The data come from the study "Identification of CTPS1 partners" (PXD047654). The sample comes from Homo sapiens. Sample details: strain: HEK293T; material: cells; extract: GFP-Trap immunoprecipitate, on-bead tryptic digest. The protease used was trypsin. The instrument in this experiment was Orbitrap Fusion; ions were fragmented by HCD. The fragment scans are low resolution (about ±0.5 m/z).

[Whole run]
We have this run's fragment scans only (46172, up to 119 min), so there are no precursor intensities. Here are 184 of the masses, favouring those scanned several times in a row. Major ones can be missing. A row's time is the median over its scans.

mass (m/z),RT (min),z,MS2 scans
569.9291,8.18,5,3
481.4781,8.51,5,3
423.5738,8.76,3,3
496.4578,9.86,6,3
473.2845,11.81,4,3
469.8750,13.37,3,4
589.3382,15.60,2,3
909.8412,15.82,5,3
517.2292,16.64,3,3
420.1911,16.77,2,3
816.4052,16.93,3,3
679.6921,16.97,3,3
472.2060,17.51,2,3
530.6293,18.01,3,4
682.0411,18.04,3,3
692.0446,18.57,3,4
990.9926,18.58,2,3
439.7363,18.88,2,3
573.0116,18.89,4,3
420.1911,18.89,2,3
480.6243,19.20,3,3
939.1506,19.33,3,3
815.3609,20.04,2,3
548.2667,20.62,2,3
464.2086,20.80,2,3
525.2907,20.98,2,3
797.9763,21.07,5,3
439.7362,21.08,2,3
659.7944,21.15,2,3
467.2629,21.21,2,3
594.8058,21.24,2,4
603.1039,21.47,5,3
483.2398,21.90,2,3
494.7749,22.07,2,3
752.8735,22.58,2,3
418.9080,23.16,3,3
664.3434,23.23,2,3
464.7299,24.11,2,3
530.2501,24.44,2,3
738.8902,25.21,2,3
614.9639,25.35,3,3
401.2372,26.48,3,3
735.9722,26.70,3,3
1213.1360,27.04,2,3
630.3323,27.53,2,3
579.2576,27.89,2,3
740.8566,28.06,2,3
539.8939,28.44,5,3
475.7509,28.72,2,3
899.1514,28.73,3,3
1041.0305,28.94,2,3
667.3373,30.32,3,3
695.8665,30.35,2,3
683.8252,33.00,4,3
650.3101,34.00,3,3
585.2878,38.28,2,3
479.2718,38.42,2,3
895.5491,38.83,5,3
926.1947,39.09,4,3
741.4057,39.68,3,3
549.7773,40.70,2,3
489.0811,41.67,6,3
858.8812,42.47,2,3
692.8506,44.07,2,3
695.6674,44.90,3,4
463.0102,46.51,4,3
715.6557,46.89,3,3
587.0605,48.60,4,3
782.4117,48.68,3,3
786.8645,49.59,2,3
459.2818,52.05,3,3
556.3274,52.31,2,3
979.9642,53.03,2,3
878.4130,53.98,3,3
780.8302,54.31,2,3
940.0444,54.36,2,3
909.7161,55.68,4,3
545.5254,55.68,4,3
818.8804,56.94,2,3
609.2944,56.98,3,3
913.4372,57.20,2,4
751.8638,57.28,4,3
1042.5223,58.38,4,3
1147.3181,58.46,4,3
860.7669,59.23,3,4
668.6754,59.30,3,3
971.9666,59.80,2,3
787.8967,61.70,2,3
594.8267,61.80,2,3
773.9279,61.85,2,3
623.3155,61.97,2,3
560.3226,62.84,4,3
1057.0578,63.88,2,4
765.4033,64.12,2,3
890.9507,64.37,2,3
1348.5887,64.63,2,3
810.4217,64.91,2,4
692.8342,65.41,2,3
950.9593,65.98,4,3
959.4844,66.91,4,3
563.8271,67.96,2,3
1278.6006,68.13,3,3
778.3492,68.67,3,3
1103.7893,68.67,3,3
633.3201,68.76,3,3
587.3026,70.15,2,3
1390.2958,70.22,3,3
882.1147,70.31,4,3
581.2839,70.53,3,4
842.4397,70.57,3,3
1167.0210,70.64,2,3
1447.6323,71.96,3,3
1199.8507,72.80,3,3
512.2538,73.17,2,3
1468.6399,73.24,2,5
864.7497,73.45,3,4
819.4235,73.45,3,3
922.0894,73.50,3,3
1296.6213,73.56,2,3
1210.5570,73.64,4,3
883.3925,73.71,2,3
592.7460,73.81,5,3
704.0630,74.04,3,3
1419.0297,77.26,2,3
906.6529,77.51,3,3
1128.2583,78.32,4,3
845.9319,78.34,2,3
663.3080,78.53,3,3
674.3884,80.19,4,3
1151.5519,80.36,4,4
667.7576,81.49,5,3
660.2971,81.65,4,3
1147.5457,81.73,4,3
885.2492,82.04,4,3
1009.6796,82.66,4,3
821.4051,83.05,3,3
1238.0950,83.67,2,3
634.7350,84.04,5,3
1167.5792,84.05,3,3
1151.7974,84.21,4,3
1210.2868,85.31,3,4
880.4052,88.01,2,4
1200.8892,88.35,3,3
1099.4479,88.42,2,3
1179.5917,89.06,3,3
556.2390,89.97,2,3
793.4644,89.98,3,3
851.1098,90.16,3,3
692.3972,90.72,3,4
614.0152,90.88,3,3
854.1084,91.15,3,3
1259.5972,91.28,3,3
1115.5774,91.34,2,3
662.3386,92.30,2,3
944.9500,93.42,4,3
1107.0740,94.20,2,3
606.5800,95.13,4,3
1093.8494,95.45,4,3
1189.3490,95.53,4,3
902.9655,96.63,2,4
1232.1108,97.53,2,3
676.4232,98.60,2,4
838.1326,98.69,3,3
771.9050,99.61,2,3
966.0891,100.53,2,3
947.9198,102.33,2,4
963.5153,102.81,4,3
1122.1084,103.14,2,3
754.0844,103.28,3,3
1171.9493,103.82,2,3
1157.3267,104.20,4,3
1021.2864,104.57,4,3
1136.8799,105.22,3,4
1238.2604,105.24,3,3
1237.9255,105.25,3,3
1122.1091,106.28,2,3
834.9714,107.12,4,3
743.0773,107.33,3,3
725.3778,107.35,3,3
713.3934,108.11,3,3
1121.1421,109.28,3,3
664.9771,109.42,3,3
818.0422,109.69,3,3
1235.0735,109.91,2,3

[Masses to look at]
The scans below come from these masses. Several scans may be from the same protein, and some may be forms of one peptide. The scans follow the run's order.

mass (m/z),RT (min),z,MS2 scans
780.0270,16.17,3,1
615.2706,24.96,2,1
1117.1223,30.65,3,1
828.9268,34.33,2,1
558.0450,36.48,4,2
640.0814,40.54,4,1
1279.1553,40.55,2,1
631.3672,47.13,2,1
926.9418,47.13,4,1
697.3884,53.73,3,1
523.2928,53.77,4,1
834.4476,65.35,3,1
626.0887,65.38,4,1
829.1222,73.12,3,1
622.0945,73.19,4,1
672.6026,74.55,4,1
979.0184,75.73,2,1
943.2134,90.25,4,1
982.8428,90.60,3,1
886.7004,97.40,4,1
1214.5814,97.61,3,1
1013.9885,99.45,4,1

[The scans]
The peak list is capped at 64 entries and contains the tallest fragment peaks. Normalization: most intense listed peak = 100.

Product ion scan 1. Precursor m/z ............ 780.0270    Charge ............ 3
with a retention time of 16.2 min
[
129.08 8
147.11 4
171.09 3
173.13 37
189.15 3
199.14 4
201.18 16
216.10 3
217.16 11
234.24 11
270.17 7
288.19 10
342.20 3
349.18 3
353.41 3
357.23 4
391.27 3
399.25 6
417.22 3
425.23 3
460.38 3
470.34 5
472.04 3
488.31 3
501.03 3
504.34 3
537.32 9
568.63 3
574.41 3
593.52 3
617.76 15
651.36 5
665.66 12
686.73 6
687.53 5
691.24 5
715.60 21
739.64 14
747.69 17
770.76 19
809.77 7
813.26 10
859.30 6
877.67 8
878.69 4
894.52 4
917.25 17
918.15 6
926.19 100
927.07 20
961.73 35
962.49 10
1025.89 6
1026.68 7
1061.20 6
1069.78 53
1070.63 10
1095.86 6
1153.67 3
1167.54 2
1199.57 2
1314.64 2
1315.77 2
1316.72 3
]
Peptide call: SLSEAPEDTSTRGLNQDSTDSK
Est. probability: 99%
Next best: -
Protein: Eukaryotic translation initiation factor 2D (EIF2D, P41214)
Fragment matches: 147.11 (y1+); 234.24 (y2+); 349.18 (y3+); 537.32 (y5+); 894.52 (y8+); 813.26 (y15++); 877.67 (y16++); 926.19 (y17++); 617.76 (y17+++); 961.73 (y18++); 1069.78 (y20++); 201.18 (b2+); 288.19 (b3+); 417.22 (b4+); 488.31 (b5+); 129.08 (y1-H2O+); 216.10 (y2-H2O+); 217.16 (y2-NH3+); 917.25 (y17-H2O++); 270.17 (b3-H2O+); 399.25 (b4-H2O+); 1314.64 (b13-NH3+); 173.13 (a2+); 1315.77 (b13-NH3+ isotope)

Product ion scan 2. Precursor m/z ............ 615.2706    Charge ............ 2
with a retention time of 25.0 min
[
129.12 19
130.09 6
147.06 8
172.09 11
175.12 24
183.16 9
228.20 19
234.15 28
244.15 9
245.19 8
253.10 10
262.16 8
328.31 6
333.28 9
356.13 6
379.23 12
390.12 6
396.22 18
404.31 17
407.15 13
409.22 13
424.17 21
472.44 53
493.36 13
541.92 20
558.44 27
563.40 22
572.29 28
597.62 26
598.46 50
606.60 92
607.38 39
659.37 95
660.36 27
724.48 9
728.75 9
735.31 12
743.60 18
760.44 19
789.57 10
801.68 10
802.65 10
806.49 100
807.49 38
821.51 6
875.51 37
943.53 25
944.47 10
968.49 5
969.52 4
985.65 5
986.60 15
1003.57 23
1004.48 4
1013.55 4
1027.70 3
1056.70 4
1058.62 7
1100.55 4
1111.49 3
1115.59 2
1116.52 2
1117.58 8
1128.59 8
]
Peptide call: NGDHFSYFSR
Est. probability: 99%
Next best: -
Protein: DNA ligase 3 (LIG3, P49916)
Fragment matches: 175.12 (y1+); 262.16 (y2+); 409.22 (y3+); 572.29 (y4+); 659.37 (y5+); 806.49 (y6+); 943.53 (y7+); 472.44 (y7++); 1058.62 (y8+); 1115.59 (y9+); 558.44 (y9++); 172.09 (b2+); 424.17 (b4+); 821.51 (b7+); 968.49 (b8+); 244.15 (y2-H2O+); 407.15 (b4-NH3+); 396.22 (a4+); 606.60 (prec-H2O++); 660.36 (y5+ isotope); 807.49 (y6+ isotope); 944.47 (y7+ isotope); 969.52 (b8+ isotope)

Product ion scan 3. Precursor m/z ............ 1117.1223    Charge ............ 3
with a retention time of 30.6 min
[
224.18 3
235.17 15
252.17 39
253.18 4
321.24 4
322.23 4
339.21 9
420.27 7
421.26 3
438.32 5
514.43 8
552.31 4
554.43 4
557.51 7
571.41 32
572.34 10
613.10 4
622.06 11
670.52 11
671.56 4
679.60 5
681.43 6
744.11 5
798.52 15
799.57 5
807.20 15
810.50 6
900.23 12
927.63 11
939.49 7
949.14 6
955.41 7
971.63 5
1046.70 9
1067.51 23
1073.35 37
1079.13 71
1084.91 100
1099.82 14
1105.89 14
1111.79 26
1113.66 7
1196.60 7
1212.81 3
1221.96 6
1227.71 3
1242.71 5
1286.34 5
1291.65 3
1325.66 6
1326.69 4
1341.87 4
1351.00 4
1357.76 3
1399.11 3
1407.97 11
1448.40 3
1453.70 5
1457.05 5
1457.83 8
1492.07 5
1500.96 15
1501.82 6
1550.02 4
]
Peptide call: NHSVNEEEQEEQGEGS[+79.9663]EDEWEQVGPRNK
Est. probability: 95%
Next best: -
Protein: Ubiquitin carboxyl-terminal hydrolase 10 (USP10, Q14694)
Fragment matches: 514.43 (y4+); 571.41 (y5+); 670.52 (y6+); 798.52 (y7+); 927.63 (y8+); 1113.66 (y9+); 557.51 (y9++); 1242.71 (y10+); 622.06 (y10++); 1357.76 (y11+); 679.60 (y11++); 744.11 (y12++); 949.14 (y16++); 1079.13 (y27+++); 252.17 (b2+); 339.21 (b3+); 438.32 (b4+); 552.31 (b5+); 681.43 (b6+); 810.50 (b7+); 939.49 (b8+); 1067.51 (b9+); 1196.60 (b10+); 1325.66 (b11+); 1453.70 (b12+); 554.43 (y5-NH3+); 807.20 (y14-H3PO4++); 900.23 (y16-H3PO4++); 1286.34 (y22-H3PO4++); 1407.97 (y24-H3PO4++); 1500.96 (y26-H3PO4++); 1046.70 (y27-H3PO4+++); 1073.35 (y27-H2O+++); 235.17 (b2-NH3+); 321.24 (b3-H2O+); 420.27 (b4-H2O+); 1227.71 (b21-H3PO4++); 1291.65 (b22-H3PO4++); 224.18 (a2+); 1084.91 (prec-H3PO4+++); 572.34 (y5+ isotope); 671.56 (y6+ isotope); 799.57 (y7+ isotope); 1326.69 (b11+ isotope)

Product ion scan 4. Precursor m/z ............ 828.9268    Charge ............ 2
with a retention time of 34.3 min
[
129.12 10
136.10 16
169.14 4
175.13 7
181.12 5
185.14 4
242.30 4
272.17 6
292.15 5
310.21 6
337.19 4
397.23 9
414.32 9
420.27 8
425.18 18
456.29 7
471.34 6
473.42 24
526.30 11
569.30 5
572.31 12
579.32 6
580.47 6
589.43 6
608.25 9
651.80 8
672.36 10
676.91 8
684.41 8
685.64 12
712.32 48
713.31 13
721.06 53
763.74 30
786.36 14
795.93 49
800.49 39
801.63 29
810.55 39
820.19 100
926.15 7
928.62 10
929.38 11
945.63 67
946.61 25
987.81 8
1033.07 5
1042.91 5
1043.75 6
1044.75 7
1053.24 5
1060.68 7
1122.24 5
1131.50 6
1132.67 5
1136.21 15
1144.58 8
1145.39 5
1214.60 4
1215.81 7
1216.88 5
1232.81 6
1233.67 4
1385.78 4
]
Peptide call: SEAHTADGISIRFPR
Est. probability: 99%
Next best: -
Protein: DNA ligase 3 (LIG3, P49916)
Fragment matches: 175.13 (y1+); 272.17 (y2+); 945.63 (y8+); 473.42 (y8++); 1060.68 (y9+); 1131.50 (y10+); 1232.81 (y11+); 685.64 (y12++); 721.06 (y13++); 425.18 (b4+); 526.30 (b5+); 712.32 (b7+); 1385.78 (b13+); 928.62 (y8-NH3+); 1043.75 (y9-NH3+); 1214.60 (y11-H2O+); 1215.81 (y11-NH3+); 579.32 (b6-H2O+); 397.23 (a4+); 569.30 (a6+); 684.41 (a7+ or b13-H2O++); 820.19 (prec-H2O++); 713.31 (b7+ isotope); 946.61 (y8+ isotope); 1216.88 (y11-NH3+ isotope); 1233.67 (y11+ isotope)

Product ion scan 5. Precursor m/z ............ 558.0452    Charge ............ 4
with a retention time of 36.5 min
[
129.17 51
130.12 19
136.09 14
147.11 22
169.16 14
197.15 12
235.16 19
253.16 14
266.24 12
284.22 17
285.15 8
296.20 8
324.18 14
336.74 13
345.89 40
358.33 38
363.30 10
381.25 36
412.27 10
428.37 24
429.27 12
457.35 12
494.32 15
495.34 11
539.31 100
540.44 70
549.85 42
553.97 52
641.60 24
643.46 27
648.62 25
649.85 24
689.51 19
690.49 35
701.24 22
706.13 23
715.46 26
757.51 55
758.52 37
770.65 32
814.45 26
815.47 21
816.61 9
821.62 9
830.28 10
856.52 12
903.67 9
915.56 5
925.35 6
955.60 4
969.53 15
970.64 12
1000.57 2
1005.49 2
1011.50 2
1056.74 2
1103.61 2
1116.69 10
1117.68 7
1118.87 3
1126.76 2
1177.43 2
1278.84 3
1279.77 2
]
Peptide call: NGDHFSYFSRSLKPVLPHK
Est. probability: 99%
Next best: -
Protein: DNA ligase 3 (LIG3, P49916)
Fragment matches: 147.11 (y1+); 284.22 (y2+); 381.25 (y3+); 494.32 (y4+); 690.49 (y6+); 345.89 (y6++); 830.28 (y14++); 903.67 (y15++); 648.62 (y16+++); 770.65 (b13++); 925.35 (b16++); 129.17 (y1-H2O+); 266.24 (y2-H2O+); 363.30 (y3-H2O+); 1000.57 (y9-H2O+); 706.13 (y18+++ or b12++); 136.09 (imm(Y))

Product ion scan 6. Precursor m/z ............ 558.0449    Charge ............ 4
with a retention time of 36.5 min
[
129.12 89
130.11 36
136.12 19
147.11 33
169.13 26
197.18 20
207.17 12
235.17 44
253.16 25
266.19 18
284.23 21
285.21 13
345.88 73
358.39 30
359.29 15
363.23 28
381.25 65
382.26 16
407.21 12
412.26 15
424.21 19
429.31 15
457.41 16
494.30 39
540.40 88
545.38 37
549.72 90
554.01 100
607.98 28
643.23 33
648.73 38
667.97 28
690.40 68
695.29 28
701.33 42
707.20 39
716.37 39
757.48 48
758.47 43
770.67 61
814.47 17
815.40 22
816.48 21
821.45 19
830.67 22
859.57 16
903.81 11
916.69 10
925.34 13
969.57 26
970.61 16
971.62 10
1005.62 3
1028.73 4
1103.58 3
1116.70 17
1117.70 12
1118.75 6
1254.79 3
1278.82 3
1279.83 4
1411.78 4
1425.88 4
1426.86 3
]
Same precursor as scan 5 and at about the same time. The peaks in common include that scan's y1+, y2+, y3+, y4+, y6+, y6++, y15++ and y16+++.
Peptide call: NGDHFSYFSRSLKPVLPHK
Est. probability: 99%
Next best: -
Protein: DNA ligase 3 (LIG3, P49916)
Fragment matches: 147.11 (y1+); 284.23 (y2+); 381.25 (y3+); 494.30 (y4+); 690.40 (y6+); 345.88 (y6++); 903.81 (y15++); 648.73 (y16+++); 424.21 (b4+); 1411.78 (b12+); 770.67 (b13++); 925.34 (b16++); 695.29 (b18+++); 129.12 (y1-H2O+); 266.19 (y2-H2O+); 363.23 (y3-H2O+); 407.21 (b4-NH3+); 859.57 (b15-H2O++); 136.12 (imm(Y)); 382.26 (y3+ isotope)

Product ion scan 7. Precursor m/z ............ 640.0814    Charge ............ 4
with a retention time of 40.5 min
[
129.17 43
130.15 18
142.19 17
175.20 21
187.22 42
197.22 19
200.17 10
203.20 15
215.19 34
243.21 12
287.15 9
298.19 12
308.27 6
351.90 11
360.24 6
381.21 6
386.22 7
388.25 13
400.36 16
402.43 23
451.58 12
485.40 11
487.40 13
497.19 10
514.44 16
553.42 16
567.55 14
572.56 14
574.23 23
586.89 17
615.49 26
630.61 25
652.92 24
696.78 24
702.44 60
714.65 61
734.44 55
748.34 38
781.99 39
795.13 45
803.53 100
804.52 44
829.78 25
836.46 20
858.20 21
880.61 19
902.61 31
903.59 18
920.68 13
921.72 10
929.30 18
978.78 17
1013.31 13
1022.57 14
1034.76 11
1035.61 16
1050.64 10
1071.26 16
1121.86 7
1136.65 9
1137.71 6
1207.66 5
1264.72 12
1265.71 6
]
Peptide call: LTTTGQVTS[+79.9663]PVKGASFVTSTNPRK
Est. probability: 95%
Next best: -
Protein: DNA ligase 3 (LIG3, P49916)
Fragment matches: 400.36 (y3+); 514.44 (y4+); 615.49 (y5+); 308.27 (y5++); 702.44 (y6+); 351.90 (y6++); 803.53 (y7+); 402.43 (y7++); 902.61 (y8+); 1136.65 (y10+); 1207.66 (y11+); 1264.72 (y12+); 795.13 (y15++); 929.30 (y17++); 978.78 (y18++); 652.92 (y18+++); 1071.26 (y20++); 714.65 (y20+++); 1121.86 (y21++); 748.34 (y21+++); 781.99 (y22+++); 215.19 (b2+); 1022.57 (b20++); 129.17 (y1-H2O+); 829.78 (y16-H3PO4++); 197.22 (b2-H2O+); 298.19 (b3-H2O+); 187.22 (a2+); 804.52 (y7+ isotope); 903.59 (y8+ isotope); 1137.71 (y10+ isotope); 1265.71 (y12+ isotope)

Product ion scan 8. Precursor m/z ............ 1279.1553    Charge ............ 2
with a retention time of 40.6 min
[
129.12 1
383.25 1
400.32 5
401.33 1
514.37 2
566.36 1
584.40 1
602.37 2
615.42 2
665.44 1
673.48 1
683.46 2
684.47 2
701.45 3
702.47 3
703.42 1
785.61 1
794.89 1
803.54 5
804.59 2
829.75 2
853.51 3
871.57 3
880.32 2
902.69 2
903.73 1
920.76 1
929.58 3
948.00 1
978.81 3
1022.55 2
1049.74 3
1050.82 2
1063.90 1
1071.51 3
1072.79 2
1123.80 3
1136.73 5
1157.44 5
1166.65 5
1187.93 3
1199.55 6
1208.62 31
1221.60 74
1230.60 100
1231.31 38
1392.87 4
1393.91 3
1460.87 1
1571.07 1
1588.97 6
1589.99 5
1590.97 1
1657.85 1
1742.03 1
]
Same neutral mass as scan 7, at another charge and at about the same time. The peaks in common include scan 7's y3+, y4+, y5+, y6+, y7+, y8+, y10+ and y18++.
Peptide call: LTTTGQVTS[+79.9663]PVKGASFVTSTNPRK
Est. probability: 95%
Next best: -
Protein: DNA ligase 3 (LIG3, P49916)
Fragment matches: 400.32 (y3+); 514.37 (y4+); 615.42 (y5+); 702.47 (y6+); 803.54 (y7+); 902.69 (y8+); 1049.74 (y9+); 1136.73 (y10+); 1392.87 (y13+); 1588.97 (y15+); 978.81 (y18++); 602.37 (b6+); 701.45 (b7+); 829.75 (y16-H3PO4++); 880.32 (y17-H3PO4++); 1072.79 (y21-H3PO4++); 584.40 (b6-H2O+); 683.46 (b7-H2O+); 871.57 (b9-H3PO4+); 1157.44 (b23-H3PO4++); 1230.60 (prec-H3PO4++); 401.33 (y3+ isotope); 703.42 (y6+ isotope); 804.59 (y7+ isotope); 903.73 (y8+ isotope); 1050.82 (y9+ isotope); 1393.91 (y13+ isotope); 1589.99 (y15+ isotope)

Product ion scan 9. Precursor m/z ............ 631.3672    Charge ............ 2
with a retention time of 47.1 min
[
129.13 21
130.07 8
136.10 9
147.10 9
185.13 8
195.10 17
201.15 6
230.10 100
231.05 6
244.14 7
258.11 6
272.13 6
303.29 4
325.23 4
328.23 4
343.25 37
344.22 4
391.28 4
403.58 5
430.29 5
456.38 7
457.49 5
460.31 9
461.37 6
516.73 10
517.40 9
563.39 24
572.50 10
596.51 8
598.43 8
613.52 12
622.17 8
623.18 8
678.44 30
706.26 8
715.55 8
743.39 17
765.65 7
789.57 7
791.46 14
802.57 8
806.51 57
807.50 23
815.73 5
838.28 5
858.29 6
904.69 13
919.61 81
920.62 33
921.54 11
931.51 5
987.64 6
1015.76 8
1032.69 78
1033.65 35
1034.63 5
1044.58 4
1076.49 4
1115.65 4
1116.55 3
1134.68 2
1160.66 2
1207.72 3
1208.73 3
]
Peptide call: TQIIQDFLRK
Est. probability: 99%
Next best: -
Protein: DNA ligase 3 (LIG3, P49916)
Fragment matches: 147.10 (y1+); 303.29 (y2+); 563.39 (y4+); 678.44 (y5+); 806.51 (y6+); 919.61 (y7+); 460.31 (y7++); 1032.69 (y8+); 516.73 (y8++); 1160.66 (y9+); 230.10 (b2+); 343.25 (b3+); 456.38 (b4+); 1115.65 (b9+); 129.13 (y1-H2O+); 789.57 (y6-NH3+); 325.23 (b3-H2O+); 931.51 (a8+); 622.17 (prec-H2O++); 807.50 (y6+ isotope); 920.62 (y7+ isotope); 1033.65 (y8+ isotope); 1116.55 (b9+ isotope)

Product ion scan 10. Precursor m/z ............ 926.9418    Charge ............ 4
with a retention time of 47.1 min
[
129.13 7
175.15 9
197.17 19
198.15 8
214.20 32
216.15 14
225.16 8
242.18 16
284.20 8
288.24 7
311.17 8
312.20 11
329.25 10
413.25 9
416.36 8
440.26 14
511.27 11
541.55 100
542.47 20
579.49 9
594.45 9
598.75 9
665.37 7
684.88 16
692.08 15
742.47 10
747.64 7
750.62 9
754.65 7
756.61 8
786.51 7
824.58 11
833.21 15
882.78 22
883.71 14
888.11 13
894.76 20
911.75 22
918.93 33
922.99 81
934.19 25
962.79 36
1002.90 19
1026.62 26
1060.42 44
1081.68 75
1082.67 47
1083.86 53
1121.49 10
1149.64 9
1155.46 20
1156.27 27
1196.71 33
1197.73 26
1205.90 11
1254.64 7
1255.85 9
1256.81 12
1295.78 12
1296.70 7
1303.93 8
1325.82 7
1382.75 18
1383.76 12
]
Peptide call: QLSQATAAATNHTTDNGVGPEEESVDPNQYYKIR
Est. probability: 99%
Next best: -
Protein: Lysine--tRNA ligase (KARS1, Q15046)
Fragment matches: 175.15 (y1+); 288.24 (y2+); 416.36 (y3+); 579.49 (y4+); 742.47 (y5+); 1081.68 (y8+); 541.55 (y8++); 1196.71 (y9+); 1382.75 (y11+); 692.08 (y11++); 934.19 (y15++); 962.79 (y16++); 1083.86 (y30+++); 242.18 (b2+); 329.25 (b3+); 225.16 (b2-NH3+); 311.17 (b3-H2O+); 312.20 (b3-NH3+); 440.26 (b4-NH3+); 511.27 (b5-NH3+); 824.58 (b9-H2O+); 833.21 (b17-H2O++); 1303.93 (b26-H2O++); 214.20 (a2+); 1002.90 (y27+++ or y17-H2O++); 1155.46 (y20++ or y32+++); 1205.90 (y21++ or b24++); 1295.78 (y10+ or b13+); 1082.67 (y8+ isotope); 1197.73 (y9+ isotope); 1383.76 (y11+ isotope)

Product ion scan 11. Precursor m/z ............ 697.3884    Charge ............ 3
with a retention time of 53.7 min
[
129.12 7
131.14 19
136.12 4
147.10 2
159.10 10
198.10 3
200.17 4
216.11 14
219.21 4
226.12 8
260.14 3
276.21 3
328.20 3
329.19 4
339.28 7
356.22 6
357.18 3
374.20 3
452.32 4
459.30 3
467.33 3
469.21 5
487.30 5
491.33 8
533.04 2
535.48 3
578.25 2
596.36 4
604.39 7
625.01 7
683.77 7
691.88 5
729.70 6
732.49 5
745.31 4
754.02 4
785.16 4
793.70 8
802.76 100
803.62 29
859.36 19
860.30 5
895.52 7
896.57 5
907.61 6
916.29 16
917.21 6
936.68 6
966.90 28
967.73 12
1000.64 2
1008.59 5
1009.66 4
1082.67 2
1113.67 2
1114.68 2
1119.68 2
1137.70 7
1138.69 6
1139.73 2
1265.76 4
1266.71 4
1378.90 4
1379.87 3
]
Peptide call: SATNLPQLKELYQLSKEK
Est. probability: 99%
Next best: -
Protein: DNA ligase 3 (LIG3, P49916)
Fragment matches: 147.10 (y1+); 276.21 (y2+); 491.33 (y4+); 604.39 (y5+); 732.49 (y6+); 895.52 (y7+); 1008.59 (y8+); 1137.70 (y9+); 1265.76 (y10+); 1378.90 (y11+); 754.02 (y12++); 802.76 (y13++); 859.36 (y14++); 916.29 (y15++); 966.90 (y16++); 159.10 (b2+); 260.14 (b3+); 374.20 (b4+); 487.30 (b5+); 1082.67 (b10+); 129.12 (y1-H2O+); 1119.68 (y9-H2O+); 356.22 (b4-H2O+); 131.14 (a2+); 459.30 (a5+); 136.12 (imm(Y)); 896.57 (y7+ isotope); 1138.69 (y9+ isotope); 1266.71 (y10+ isotope); 1379.87 (y11+ isotope)

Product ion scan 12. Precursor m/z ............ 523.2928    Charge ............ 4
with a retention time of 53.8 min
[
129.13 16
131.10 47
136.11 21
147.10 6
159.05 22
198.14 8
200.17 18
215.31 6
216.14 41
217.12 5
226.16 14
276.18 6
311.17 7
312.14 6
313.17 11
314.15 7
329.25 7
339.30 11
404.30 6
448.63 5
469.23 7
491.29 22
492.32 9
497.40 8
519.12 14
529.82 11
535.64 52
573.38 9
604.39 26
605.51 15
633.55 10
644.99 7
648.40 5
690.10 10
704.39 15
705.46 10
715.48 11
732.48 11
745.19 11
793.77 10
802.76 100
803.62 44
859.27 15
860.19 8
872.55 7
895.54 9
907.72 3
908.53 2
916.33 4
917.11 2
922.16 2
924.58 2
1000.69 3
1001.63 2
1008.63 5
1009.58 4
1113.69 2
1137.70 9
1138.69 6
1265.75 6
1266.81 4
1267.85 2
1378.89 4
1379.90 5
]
The same neutral mass as scan 11, at another charge and at about the same time. The peaks in common include scan 11's y7+, y8+, y9+, y10+, y11+, y13++, y14++ and y15++.
Peptide call: SATNLPQLKELYQLSKEK
Est. probability: 99%
Next best: -
Protein: DNA ligase 3 (LIG3, P49916)
Fragment matches: 147.10 (y1+); 276.18 (y2+); 404.30 (y3+); 491.29 (y4+); 604.39 (y5+); 732.48 (y6+); 895.54 (y7+); 1008.63 (y8+); 1137.70 (y9+); 1265.75 (y10+); 633.55 (y10++); 1378.89 (y11+); 690.10 (y11++); 802.76 (y13++); 535.64 (y13+++); 859.27 (y14++); 573.38 (y14+++); 916.33 (y15++); 644.99 (y16+++); 159.05 (b2+); 129.13 (y1-H2O+); 715.48 (y6-NH3+); 745.19 (y12-H2O++); 469.23 (b5-H2O+); 131.10 (a2+); 519.12 (prec-H2O++++); 136.11 (imm(Y)); 492.32 (y4+ isotope); 1009.58 (y8+ isotope); 1138.69 (y9+ isotope); 1266.81 (y10+ isotope)

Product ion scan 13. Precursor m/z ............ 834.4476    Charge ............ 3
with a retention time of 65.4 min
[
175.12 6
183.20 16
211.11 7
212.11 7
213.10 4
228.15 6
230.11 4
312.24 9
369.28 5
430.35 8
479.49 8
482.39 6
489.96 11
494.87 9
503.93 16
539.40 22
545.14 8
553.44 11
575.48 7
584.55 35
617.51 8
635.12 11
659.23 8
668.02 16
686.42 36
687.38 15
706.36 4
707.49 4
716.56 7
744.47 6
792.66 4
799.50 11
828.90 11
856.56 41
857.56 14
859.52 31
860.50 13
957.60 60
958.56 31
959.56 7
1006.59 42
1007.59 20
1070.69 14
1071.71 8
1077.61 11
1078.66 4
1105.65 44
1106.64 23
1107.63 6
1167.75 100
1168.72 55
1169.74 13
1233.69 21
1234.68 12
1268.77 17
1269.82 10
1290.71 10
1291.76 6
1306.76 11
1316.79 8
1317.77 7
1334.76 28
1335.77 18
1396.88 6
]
Peptide call: TSVTRQADFVQTPITGIFGGHIR
Est. probability: 99%
Next best: -
Protein: Ubiquitin carboxyl-terminal hydrolase 10 (USP10, Q14694)
Fragment matches: 175.12 (y1+); 482.39 (y4+); 539.40 (y5+); 686.42 (y6+); 799.50 (y7+); 856.56 (y8+); 957.60 (y9+); 479.49 (y9++); 1070.69 (y10+); 1167.75 (y11+); 584.55 (y11++); 1268.77 (y12+); 635.12 (y12++); 1396.88 (y13+); 744.47 (b7+); 859.52 (b8+); 430.35 (b8++); 1006.59 (b9+); 503.93 (b9++); 1105.65 (b10+); 553.44 (b10++); 1233.69 (b11+); 617.51 (b11++); 1334.76 (b12+); 668.02 (b12++); 575.48 (y11-H2O++); 1316.79 (b12-H2O+); 707.49 (b13-H2O++); 1077.61 (a10+); 828.90 (prec-H2O+++); 687.38 (y6+ isotope); 857.56 (y8+ isotope); 860.50 (b8+ isotope); 958.56 (y9+ isotope); 1007.59 (b9+ isotope); 1071.71 (y10+ isotope); 1106.64 (b10+ isotope); 1168.72 (y11+ isotope); 1234.68 (b11+ isotope); 1269.82 (y12+ isotope); 1335.77 (b12+ isotope)

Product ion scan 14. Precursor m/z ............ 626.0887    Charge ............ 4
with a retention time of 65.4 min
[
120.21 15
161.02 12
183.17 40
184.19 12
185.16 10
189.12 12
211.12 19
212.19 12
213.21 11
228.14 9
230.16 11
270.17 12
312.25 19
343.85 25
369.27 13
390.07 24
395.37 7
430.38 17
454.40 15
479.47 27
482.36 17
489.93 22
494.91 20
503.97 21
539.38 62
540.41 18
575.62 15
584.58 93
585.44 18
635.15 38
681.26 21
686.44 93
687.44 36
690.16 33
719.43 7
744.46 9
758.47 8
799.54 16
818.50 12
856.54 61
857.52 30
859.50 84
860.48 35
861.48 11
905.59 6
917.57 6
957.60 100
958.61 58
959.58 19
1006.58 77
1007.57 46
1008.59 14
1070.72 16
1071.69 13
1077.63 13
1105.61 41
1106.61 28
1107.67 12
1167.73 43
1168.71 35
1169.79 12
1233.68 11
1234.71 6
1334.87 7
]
Same neutral mass as scan 13, in a different charge state and at about the same time. Recurring here: that scan's y7+, y8+, y9+, y9++, y10+, y11+, y11++ and y12++.
Peptide call: TSVTRQADFVQTPITGIFGGHIR
Est. probability: 99%
Next best: -
Protein: Ubiquitin carboxyl-terminal hydrolase 10 (USP10, Q14694)
Fragment matches: 482.36 (y4+); 539.38 (y5+); 686.44 (y6+); 343.85 (y6++); 799.54 (y7+); 856.54 (y8+); 957.60 (y9+); 479.47 (y9++); 1070.72 (y10+); 1167.73 (y11+); 584.58 (y11++); 390.07 (y11+++); 635.15 (y12++); 189.12 (b2+); 744.46 (b7+); 859.50 (b8+); 430.38 (b8++); 1006.58 (b9+); 503.97 (b9++); 1105.61 (b10+); 1233.68 (b11+); 1334.87 (b12+); 575.62 (y11-H2O++); 1077.63 (a10+); 120.21 (imm(F)); 540.41 (y5+ isotope); 687.44 (y6+ isotope); 857.52 (y8+ isotope); 860.48 (b8+ isotope); 958.61 (y9+ isotope); 1007.57 (b9+ isotope); 1071.69 (y10+ isotope); 1106.61 (b10+ isotope); 1168.71 (y11+ isotope); 1234.71 (b11+ isotope)

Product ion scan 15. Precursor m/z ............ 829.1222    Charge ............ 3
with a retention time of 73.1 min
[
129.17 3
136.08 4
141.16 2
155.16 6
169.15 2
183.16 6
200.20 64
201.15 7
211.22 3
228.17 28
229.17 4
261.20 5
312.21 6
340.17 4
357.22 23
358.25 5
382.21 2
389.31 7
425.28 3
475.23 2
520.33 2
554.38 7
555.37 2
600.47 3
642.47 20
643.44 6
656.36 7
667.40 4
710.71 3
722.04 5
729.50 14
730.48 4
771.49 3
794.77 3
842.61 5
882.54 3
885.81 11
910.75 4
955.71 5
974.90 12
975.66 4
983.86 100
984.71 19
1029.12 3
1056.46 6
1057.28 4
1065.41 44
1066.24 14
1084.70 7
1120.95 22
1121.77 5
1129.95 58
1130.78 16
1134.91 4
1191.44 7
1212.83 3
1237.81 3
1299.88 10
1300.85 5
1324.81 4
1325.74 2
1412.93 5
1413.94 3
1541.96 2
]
Peptide call: NIEYPVDLEISKELLSPGVKNK
Est. probability: 99%
Next best: -
Protein: Ubiquitin carboxyl-terminal hydrolase 10 (USP10, Q14694)
Fragment matches: 261.20 (y2+); 389.31 (y3+); 642.47 (y6+); 729.50 (y7+); 842.61 (y8+); 955.71 (y9+); 1084.70 (y10+); 1212.83 (y11+); 1299.88 (y12+); 1412.93 (y13+); 1541.96 (y14+); 771.49 (y14++); 885.81 (y16++); 983.86 (y18++); 1065.41 (y19++); 1129.95 (y20++); 228.17 (b2+); 357.22 (b3+); 520.33 (b4+); 129.17 (y1-H2O+); 974.90 (y18-H2O++); 1120.95 (y20-H2O++); 211.22 (b2-NH3+); 340.17 (b3-NH3+); 200.20 (a2+); 136.08 (imm(Y)); 358.25 (b3+ isotope); 643.44 (y6+ isotope); 730.48 (y7+ isotope); 1300.85 (y12+ isotope); 1413.94 (y13+ isotope)

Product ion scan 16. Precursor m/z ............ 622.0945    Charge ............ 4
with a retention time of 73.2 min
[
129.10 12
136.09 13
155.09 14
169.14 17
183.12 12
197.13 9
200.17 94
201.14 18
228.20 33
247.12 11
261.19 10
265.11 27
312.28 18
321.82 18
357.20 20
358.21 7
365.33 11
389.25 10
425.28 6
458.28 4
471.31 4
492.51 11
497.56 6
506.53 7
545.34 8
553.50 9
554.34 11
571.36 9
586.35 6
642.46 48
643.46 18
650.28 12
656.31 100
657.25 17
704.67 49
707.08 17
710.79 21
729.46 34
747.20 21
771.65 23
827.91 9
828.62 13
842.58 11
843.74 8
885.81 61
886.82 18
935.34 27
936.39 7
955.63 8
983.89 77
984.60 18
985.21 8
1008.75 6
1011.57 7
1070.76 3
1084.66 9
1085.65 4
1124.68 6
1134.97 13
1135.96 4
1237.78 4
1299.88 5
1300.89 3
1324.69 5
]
Same neutral mass as scan 15, at another charge and at about the same time. Shared peaks include scan 15's y7+, y8+, y9+, y10+, y12+, y14++, y16++ and y18++.
Peptide call: NIEYPVDLEISKELLSPGVKNK
Est. probability: 99%
Next best: -
Protein: Ubiquitin carboxyl-terminal hydrolase 10 (USP10, Q14694)
Fragment matches: 261.19 (y2+); 389.25 (y3+); 545.34 (y5+); 642.46 (y6+); 321.82 (y6++); 729.46 (y7+); 365.33 (y7++); 842.58 (y8+); 955.63 (y9+); 1084.66 (y10+); 1299.88 (y12+); 707.08 (y13++); 771.65 (y14++); 827.91 (y15++); 885.81 (y16++); 935.34 (y17++); 983.89 (y18++); 656.31 (y18+++); 710.79 (y19+++); 228.20 (b2+); 357.20 (b3+); 129.10 (y1-H2O+); 471.31 (y4-NH3+); 704.67 (y19-H2O+++); 200.17 (a2+); 650.28 (y12++ or y18-H2O+++); 136.09 (imm(Y)); 643.46 (y6+ isotope); 1085.65 (y10+ isotope); 1300.89 (y12+ isotope)

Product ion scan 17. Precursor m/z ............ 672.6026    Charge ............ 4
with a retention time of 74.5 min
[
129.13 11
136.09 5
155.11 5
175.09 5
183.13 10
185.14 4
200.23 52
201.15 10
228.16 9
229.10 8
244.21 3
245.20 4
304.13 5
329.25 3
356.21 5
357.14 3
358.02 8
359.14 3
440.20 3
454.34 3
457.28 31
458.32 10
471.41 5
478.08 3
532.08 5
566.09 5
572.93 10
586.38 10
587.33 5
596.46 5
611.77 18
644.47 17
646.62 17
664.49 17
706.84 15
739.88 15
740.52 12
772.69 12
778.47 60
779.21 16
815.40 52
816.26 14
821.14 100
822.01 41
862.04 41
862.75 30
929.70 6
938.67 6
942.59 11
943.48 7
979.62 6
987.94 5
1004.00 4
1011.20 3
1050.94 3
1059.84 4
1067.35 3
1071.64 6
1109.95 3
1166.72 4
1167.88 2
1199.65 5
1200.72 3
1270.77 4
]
Peptide call: NLQDVVERVLHNAQEVEKEPGQR
Est. probability: 99%
Next best: -
Protein: DNA ligase 3 (LIG3, P49916)
Fragment matches: 175.09 (y1+); 457.28 (y4+); 586.38 (y5+); 358.02 (y6++); 942.59 (y8+); 1071.64 (y9+); 1199.65 (y10+); 1270.77 (y11+); 1059.84 (y18++); 706.84 (y18+++); 739.88 (y19+++); 778.47 (y20+++); 821.14 (y21+++); 228.16 (b2+); 356.21 (b3+); 471.41 (b4+); 440.20 (y4-NH3+); 572.93 (y15-H2O+++); 454.34 (b4-NH3+); 200.23 (a2+); 458.32 (y4+ isotope); 943.48 (y8+ isotope); 1200.72 (y10+ isotope)

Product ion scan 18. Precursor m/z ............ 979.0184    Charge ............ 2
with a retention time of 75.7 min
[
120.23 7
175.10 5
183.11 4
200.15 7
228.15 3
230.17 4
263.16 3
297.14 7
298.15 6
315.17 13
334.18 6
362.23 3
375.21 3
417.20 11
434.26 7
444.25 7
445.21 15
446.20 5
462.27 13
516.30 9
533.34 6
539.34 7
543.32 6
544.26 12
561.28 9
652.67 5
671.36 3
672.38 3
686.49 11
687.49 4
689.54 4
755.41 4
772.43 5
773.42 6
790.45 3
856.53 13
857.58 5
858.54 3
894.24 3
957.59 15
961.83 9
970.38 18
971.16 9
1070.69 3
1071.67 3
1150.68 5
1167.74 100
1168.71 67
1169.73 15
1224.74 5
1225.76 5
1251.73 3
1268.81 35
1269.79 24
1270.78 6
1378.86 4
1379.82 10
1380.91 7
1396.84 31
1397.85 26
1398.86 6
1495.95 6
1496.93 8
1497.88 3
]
Against scan 13, the neutral mass is about 544.30 Da lighter. The peaks in common include scan 13's y5+, y6+, y8+, y9+, y10+, y11+, y12+ and y13+. Shifted by that mass: scan 13's b7+ to 200.15 (b2+ here), b8+ to 315.17 (b3+ here), b9+ to 462.27 (b4+ here), b10+ to 561.28 (b5+ here), b12+ to 790.45 (b7+ here).
Peptide call: QADFVQTPITGIFGGHIR
Est. probability: 99%
Next best: -
Protein: Ubiquitin carboxyl-terminal hydrolase 10 (USP10, Q14694)
Fragment matches: 175.10 (y1+); 539.34 (y5+); 686.49 (y6+); 856.53 (y8+); 957.59 (y9+); 1070.69 (y10+); 1167.74 (y11+); 1268.81 (y12+); 1396.84 (y13+); 1495.95 (y14+); 200.15 (b2+); 315.17 (b3+); 462.27 (b4+); 561.28 (b5+); 790.45 (b7+); 1150.68 (y11-NH3+); 1251.73 (y12-NH3+); 1378.86 (y13-H2O+); 1379.82 (y13-NH3+); 183.11 (b2-NH3+); 297.14 (b3-H2O+); 444.25 (b4-H2O+); 445.21 (b4-NH3+); 543.32 (b5-H2O+); 544.26 (b5-NH3+); 671.36 (b6-H2O+); 772.43 (b7-H2O+); 773.42 (b7-NH3+); 434.26 (a4+); 533.34 (a5+); 970.38 (prec-H2O++); 120.23 (imm(F)); 446.20 (b4-NH3+ isotope); 687.49 (y6+ isotope); 857.58 (y8+ isotope); 1071.67 (y10+ isotope); 1168.71 (y11+ isotope); 1269.79 (y12+ isotope); 1380.91 (y13-NH3+ isotope); 1397.85 (y13+ isotope)

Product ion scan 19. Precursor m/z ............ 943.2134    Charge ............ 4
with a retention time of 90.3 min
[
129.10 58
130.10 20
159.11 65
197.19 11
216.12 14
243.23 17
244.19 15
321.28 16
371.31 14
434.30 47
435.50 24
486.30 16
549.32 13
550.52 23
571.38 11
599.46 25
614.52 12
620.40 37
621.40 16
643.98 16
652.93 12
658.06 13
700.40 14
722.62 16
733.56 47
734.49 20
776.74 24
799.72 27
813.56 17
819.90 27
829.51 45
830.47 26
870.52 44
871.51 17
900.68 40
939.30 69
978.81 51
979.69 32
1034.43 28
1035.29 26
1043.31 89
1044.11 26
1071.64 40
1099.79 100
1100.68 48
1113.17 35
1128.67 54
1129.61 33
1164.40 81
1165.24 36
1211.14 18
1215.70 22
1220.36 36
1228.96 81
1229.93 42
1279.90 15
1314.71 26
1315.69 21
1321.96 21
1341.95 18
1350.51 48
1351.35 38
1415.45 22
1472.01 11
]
Peptide call: KIEDLTELEGWEELEDNEKEQITQHIADLSSK
Est. probability: 99%
Next best: -
Protein: DNA ligase 3 (LIG3, P49916)
Fragment matches: 321.28 (y3+); 434.30 (y4+); 549.32 (y5+); 620.40 (y6+); 733.56 (y7+); 870.52 (y8+); 550.52 (y10++); 799.72 (y14++); 614.52 (y16+++); 978.81 (y17++); 652.93 (y17+++); 1043.31 (y18++); 1164.40 (y20++); 776.74 (y20+++); 1228.96 (y21++); 1321.96 (y22++); 1350.51 (y23++); 900.68 (y23+++); 371.31 (b3+); 486.30 (b4+); 599.46 (b5+); 700.40 (b6+); 829.51 (b7+); 1071.64 (b9+); 1128.67 (b10+); 1314.71 (b11+); 658.06 (b11++); 722.62 (b12++); 1215.70 (b20++); 1279.90 (b21++); 1113.17 (b28+++); 129.10 (y1-H2O+); 216.12 (y2-H2O+); 571.38 (a5+); 1099.79 (y19++ or y10+); 159.11 (imm(W)); 621.40 (y6+ isotope); 734.49 (y7+ isotope); 830.47 (b7+ isotope); 871.51 (y8+ isotope); 1129.61 (b10+ isotope); 1315.69 (b11+ isotope)

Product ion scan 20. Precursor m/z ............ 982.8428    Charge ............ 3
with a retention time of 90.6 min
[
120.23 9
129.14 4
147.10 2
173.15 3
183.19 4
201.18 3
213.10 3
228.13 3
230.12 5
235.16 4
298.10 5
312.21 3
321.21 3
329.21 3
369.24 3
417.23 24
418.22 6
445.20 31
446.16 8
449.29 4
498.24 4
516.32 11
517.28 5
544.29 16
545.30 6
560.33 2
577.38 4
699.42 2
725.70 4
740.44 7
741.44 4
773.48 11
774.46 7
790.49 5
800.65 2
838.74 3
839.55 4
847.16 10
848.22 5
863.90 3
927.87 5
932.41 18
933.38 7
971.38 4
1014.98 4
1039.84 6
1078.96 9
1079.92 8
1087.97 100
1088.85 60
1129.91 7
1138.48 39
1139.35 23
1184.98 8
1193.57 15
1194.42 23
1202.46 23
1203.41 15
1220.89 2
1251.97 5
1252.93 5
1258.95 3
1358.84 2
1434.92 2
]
Peptide call: [-17.0265]-QADFVQTPITGIFGGHIRSVVYQQSSK
Est. probability: 99%
Next best: -
Protein: Ubiquitin carboxyl-terminal hydrolase 10 (USP10, Q14694)
Fragment matches: 147.10 (y1+); 321.21 (y3+); 449.29 (y4+); 577.38 (y5+); 740.44 (y6+); 839.55 (y7+); 847.16 (y15++); 932.41 (y17++); 1087.97 (y20++); 1138.48 (y21++); 1202.46 (y22++); 1251.97 (y23++); 183.19 (b2+); 298.10 (b3+); 445.20 (b4+); 544.29 (b5+); 129.14 (y1-H2O+); 560.33 (y5-NH3+); 417.23 (a4+); 516.32 (y14+++ or a5+); 773.48 (b7+ or y14++); 1078.96 (y20-H2O++ or y20-NH3++); 1193.57 (y22-H2O++ or y22-NH3++); 120.23 (imm(F)); 446.16 (b4+ isotope); 545.30 (b5+ isotope); 741.44 (y6+ isotope)

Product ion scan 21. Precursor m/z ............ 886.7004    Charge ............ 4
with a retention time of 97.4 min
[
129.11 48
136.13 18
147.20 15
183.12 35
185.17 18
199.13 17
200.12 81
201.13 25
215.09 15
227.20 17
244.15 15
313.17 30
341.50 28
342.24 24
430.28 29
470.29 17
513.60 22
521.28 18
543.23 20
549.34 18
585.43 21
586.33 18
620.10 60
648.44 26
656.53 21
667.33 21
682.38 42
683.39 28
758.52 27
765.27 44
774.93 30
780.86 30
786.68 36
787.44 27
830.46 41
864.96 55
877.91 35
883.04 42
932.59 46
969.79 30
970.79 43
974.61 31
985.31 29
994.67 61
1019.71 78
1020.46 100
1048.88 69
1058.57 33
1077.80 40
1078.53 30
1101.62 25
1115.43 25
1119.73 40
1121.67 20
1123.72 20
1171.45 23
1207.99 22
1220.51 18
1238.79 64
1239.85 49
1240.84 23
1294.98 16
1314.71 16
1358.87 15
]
Peptide call: AQLSSPEDQDDQDDIKVSSFVPDLKELLPSVK via the M+1 peak
Est. probability: 90%
Next best: -
Protein: Telomerase-binding protein EST1A (SMG6, Q86US8)
Fragment matches: 147.20 (y1+); 430.28 (y4+); 543.23 (y5+); 656.53 (y6+); 1238.79 (y11+); 620.10 (y11++); 667.33 (y18+++); 1019.71 (y27+++); 1077.80 (y29+++); 200.12 (b2+); 313.17 (b3+); 244.15 (b5++); 1314.71 (b12+); 129.11 (y1-H2O+); 1123.72 (y10-H2O+); 183.12 (b2-NH3+); 470.29 (b5-NH3+); 786.68 (y21+++ or y14++); 1048.88 (y28+++ or y19-H2O++); 1115.43 (y20++ or y30+++); 1239.85 (y11+ isotope)

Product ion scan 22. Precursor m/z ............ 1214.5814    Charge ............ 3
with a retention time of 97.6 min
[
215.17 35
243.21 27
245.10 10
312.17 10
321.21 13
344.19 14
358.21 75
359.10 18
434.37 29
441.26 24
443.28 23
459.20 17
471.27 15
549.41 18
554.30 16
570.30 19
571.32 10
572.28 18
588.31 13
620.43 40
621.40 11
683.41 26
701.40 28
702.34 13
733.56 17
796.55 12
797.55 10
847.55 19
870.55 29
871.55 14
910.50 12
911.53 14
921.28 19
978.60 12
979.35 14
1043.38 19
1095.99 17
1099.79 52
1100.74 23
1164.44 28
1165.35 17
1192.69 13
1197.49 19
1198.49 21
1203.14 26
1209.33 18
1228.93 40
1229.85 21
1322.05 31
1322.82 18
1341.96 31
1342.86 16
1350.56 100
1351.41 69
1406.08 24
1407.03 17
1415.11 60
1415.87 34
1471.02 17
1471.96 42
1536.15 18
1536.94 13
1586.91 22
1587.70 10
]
Relative to scan 19, the neutral mass is about 128.10 Da lighter. Shared peaks include scan 19's y7+, y8+, y17++, y18++, y20++, y21++, y22++ and y23++. Moved by the same mass: scan 19's b3+ to 243.21 (b2+ here), b4+ to 358.21 (b3+ here), b5+ to 471.27 (b4+ here), b6+ to 572.28 (b5+ here), b7+ to 701.40 (b6+ here).
Peptide call: IEDLTELEGWEELEDNEKEQITQHIADLSSK
Est. probability: 99%
Next best: -
Protein: DNA ligase 3 (LIG3, P49916)
Fragment matches: 321.21 (y3+); 434.37 (y4+); 549.41 (y5+); 620.43 (y6+); 733.56 (y7+); 870.55 (y8+); 921.28 (y16++); 978.60 (y17++); 1043.38 (y18++); 1164.44 (y20++); 1228.93 (y21++); 1322.05 (y22++); 1350.56 (y23++); 1415.11 (y24++); 1536.15 (y26++); 243.21 (b2+); 358.21 (b3+); 471.27 (b4+); 572.28 (b5+); 701.40 (b6+); 554.30 (b5-H2O+); 683.41 (b6-H2O+); 796.55 (b7-H2O+); 215.17 (a2+); 443.28 (a4+); 1099.79 (y19++ or y10+); 359.10 (b3+ isotope); 621.40 (y6+ isotope); 702.34 (b6+ isotope); 871.55 (y8+ isotope)

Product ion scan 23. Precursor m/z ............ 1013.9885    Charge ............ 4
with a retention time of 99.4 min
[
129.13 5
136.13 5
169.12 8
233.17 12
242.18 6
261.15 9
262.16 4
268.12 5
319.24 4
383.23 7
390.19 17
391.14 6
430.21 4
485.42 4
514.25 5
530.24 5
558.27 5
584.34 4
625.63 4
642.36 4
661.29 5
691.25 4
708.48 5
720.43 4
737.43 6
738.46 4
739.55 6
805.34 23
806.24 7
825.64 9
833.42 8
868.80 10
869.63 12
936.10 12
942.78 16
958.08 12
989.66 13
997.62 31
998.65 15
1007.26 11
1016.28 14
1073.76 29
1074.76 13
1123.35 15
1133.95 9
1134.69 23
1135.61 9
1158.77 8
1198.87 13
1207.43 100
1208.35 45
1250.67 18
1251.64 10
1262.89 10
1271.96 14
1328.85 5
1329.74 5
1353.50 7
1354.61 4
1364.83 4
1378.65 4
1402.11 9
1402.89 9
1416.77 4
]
Peptide call: unassigned

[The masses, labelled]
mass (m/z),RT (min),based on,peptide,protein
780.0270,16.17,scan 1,SLSEAPEDTSTRGLNQDSTDSK,EIF2D
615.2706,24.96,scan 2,NGDHFSYFSR,LIG3
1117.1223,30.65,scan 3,NHSVNEEEQEEQGEGS[+79.9663]EDEWEQVGPRNK,USP10
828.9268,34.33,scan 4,SEAHTADGISIRFPR,LIG3
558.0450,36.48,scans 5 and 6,NGDHFSYFSRSLKPVLPHK,LIG3
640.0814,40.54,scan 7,LTTTGQVTS[+79.9663]PVKGASFVTSTNPRK,LIG3
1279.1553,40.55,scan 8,LTTTGQVTS[+79.9663]PVKGASFVTSTNPRK,LIG3
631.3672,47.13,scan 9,TQIIQDFLRK,LIG3
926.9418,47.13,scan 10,QLSQATAAATNHTTDNGVGPEEESVDPNQYYKIR,KARS1
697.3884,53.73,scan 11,SATNLPQLKELYQLSKEK,LIG3
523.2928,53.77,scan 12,SATNLPQLKELYQLSKEK,LIG3
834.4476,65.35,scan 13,TSVTRQADFVQTPITGIFGGHIR,USP10
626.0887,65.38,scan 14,TSVTRQADFVQTPITGIFGGHIR,USP10
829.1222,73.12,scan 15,NIEYPVDLEISKELLSPGVKNK,USP10
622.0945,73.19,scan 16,NIEYPVDLEISKELLSPGVKNK,USP10
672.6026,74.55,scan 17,NLQDVVERVLHNAQEVEKEPGQR,LIG3
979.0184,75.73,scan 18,QADFVQTPITGIFGGHIR,USP10
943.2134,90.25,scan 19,KIEDLTELEGWEELEDNEKEQITQHIADLSSK,LIG3
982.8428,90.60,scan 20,[-17.0265]-QADFVQTPITGIFGGHIRSVVYQQSSK,USP10
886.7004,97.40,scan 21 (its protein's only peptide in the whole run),AQLSSPEDQDDQDDIKVSSFVPDLKELLPSVK via the M+1 peak,SMG6 (rests on one peptide)
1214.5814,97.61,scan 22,IEDLTELEGWEELEDNEKEQITQHIADLSSK,LIG3
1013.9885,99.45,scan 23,unlabelled,-

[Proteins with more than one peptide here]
- Scans 2, 4, 5, 6, 7, 8, 9, 11, 12, 17, 19 and 22: 9 peptides of DNA ligase 3 (LIG3, P49916). These scans cover residues 156-187, 202-225, 283-292, 446-468, 519-537, 792-806 and 818-835 of its 1009 residues.
- Scans 3, 13, 14, 15, 16, 18 and 20: 5 peptides of Ubiquitin carboxyl-terminal hydrolase 10 (USP10, Q14694). These scans cover residues 561-620 and 703-724 of its 798 residues.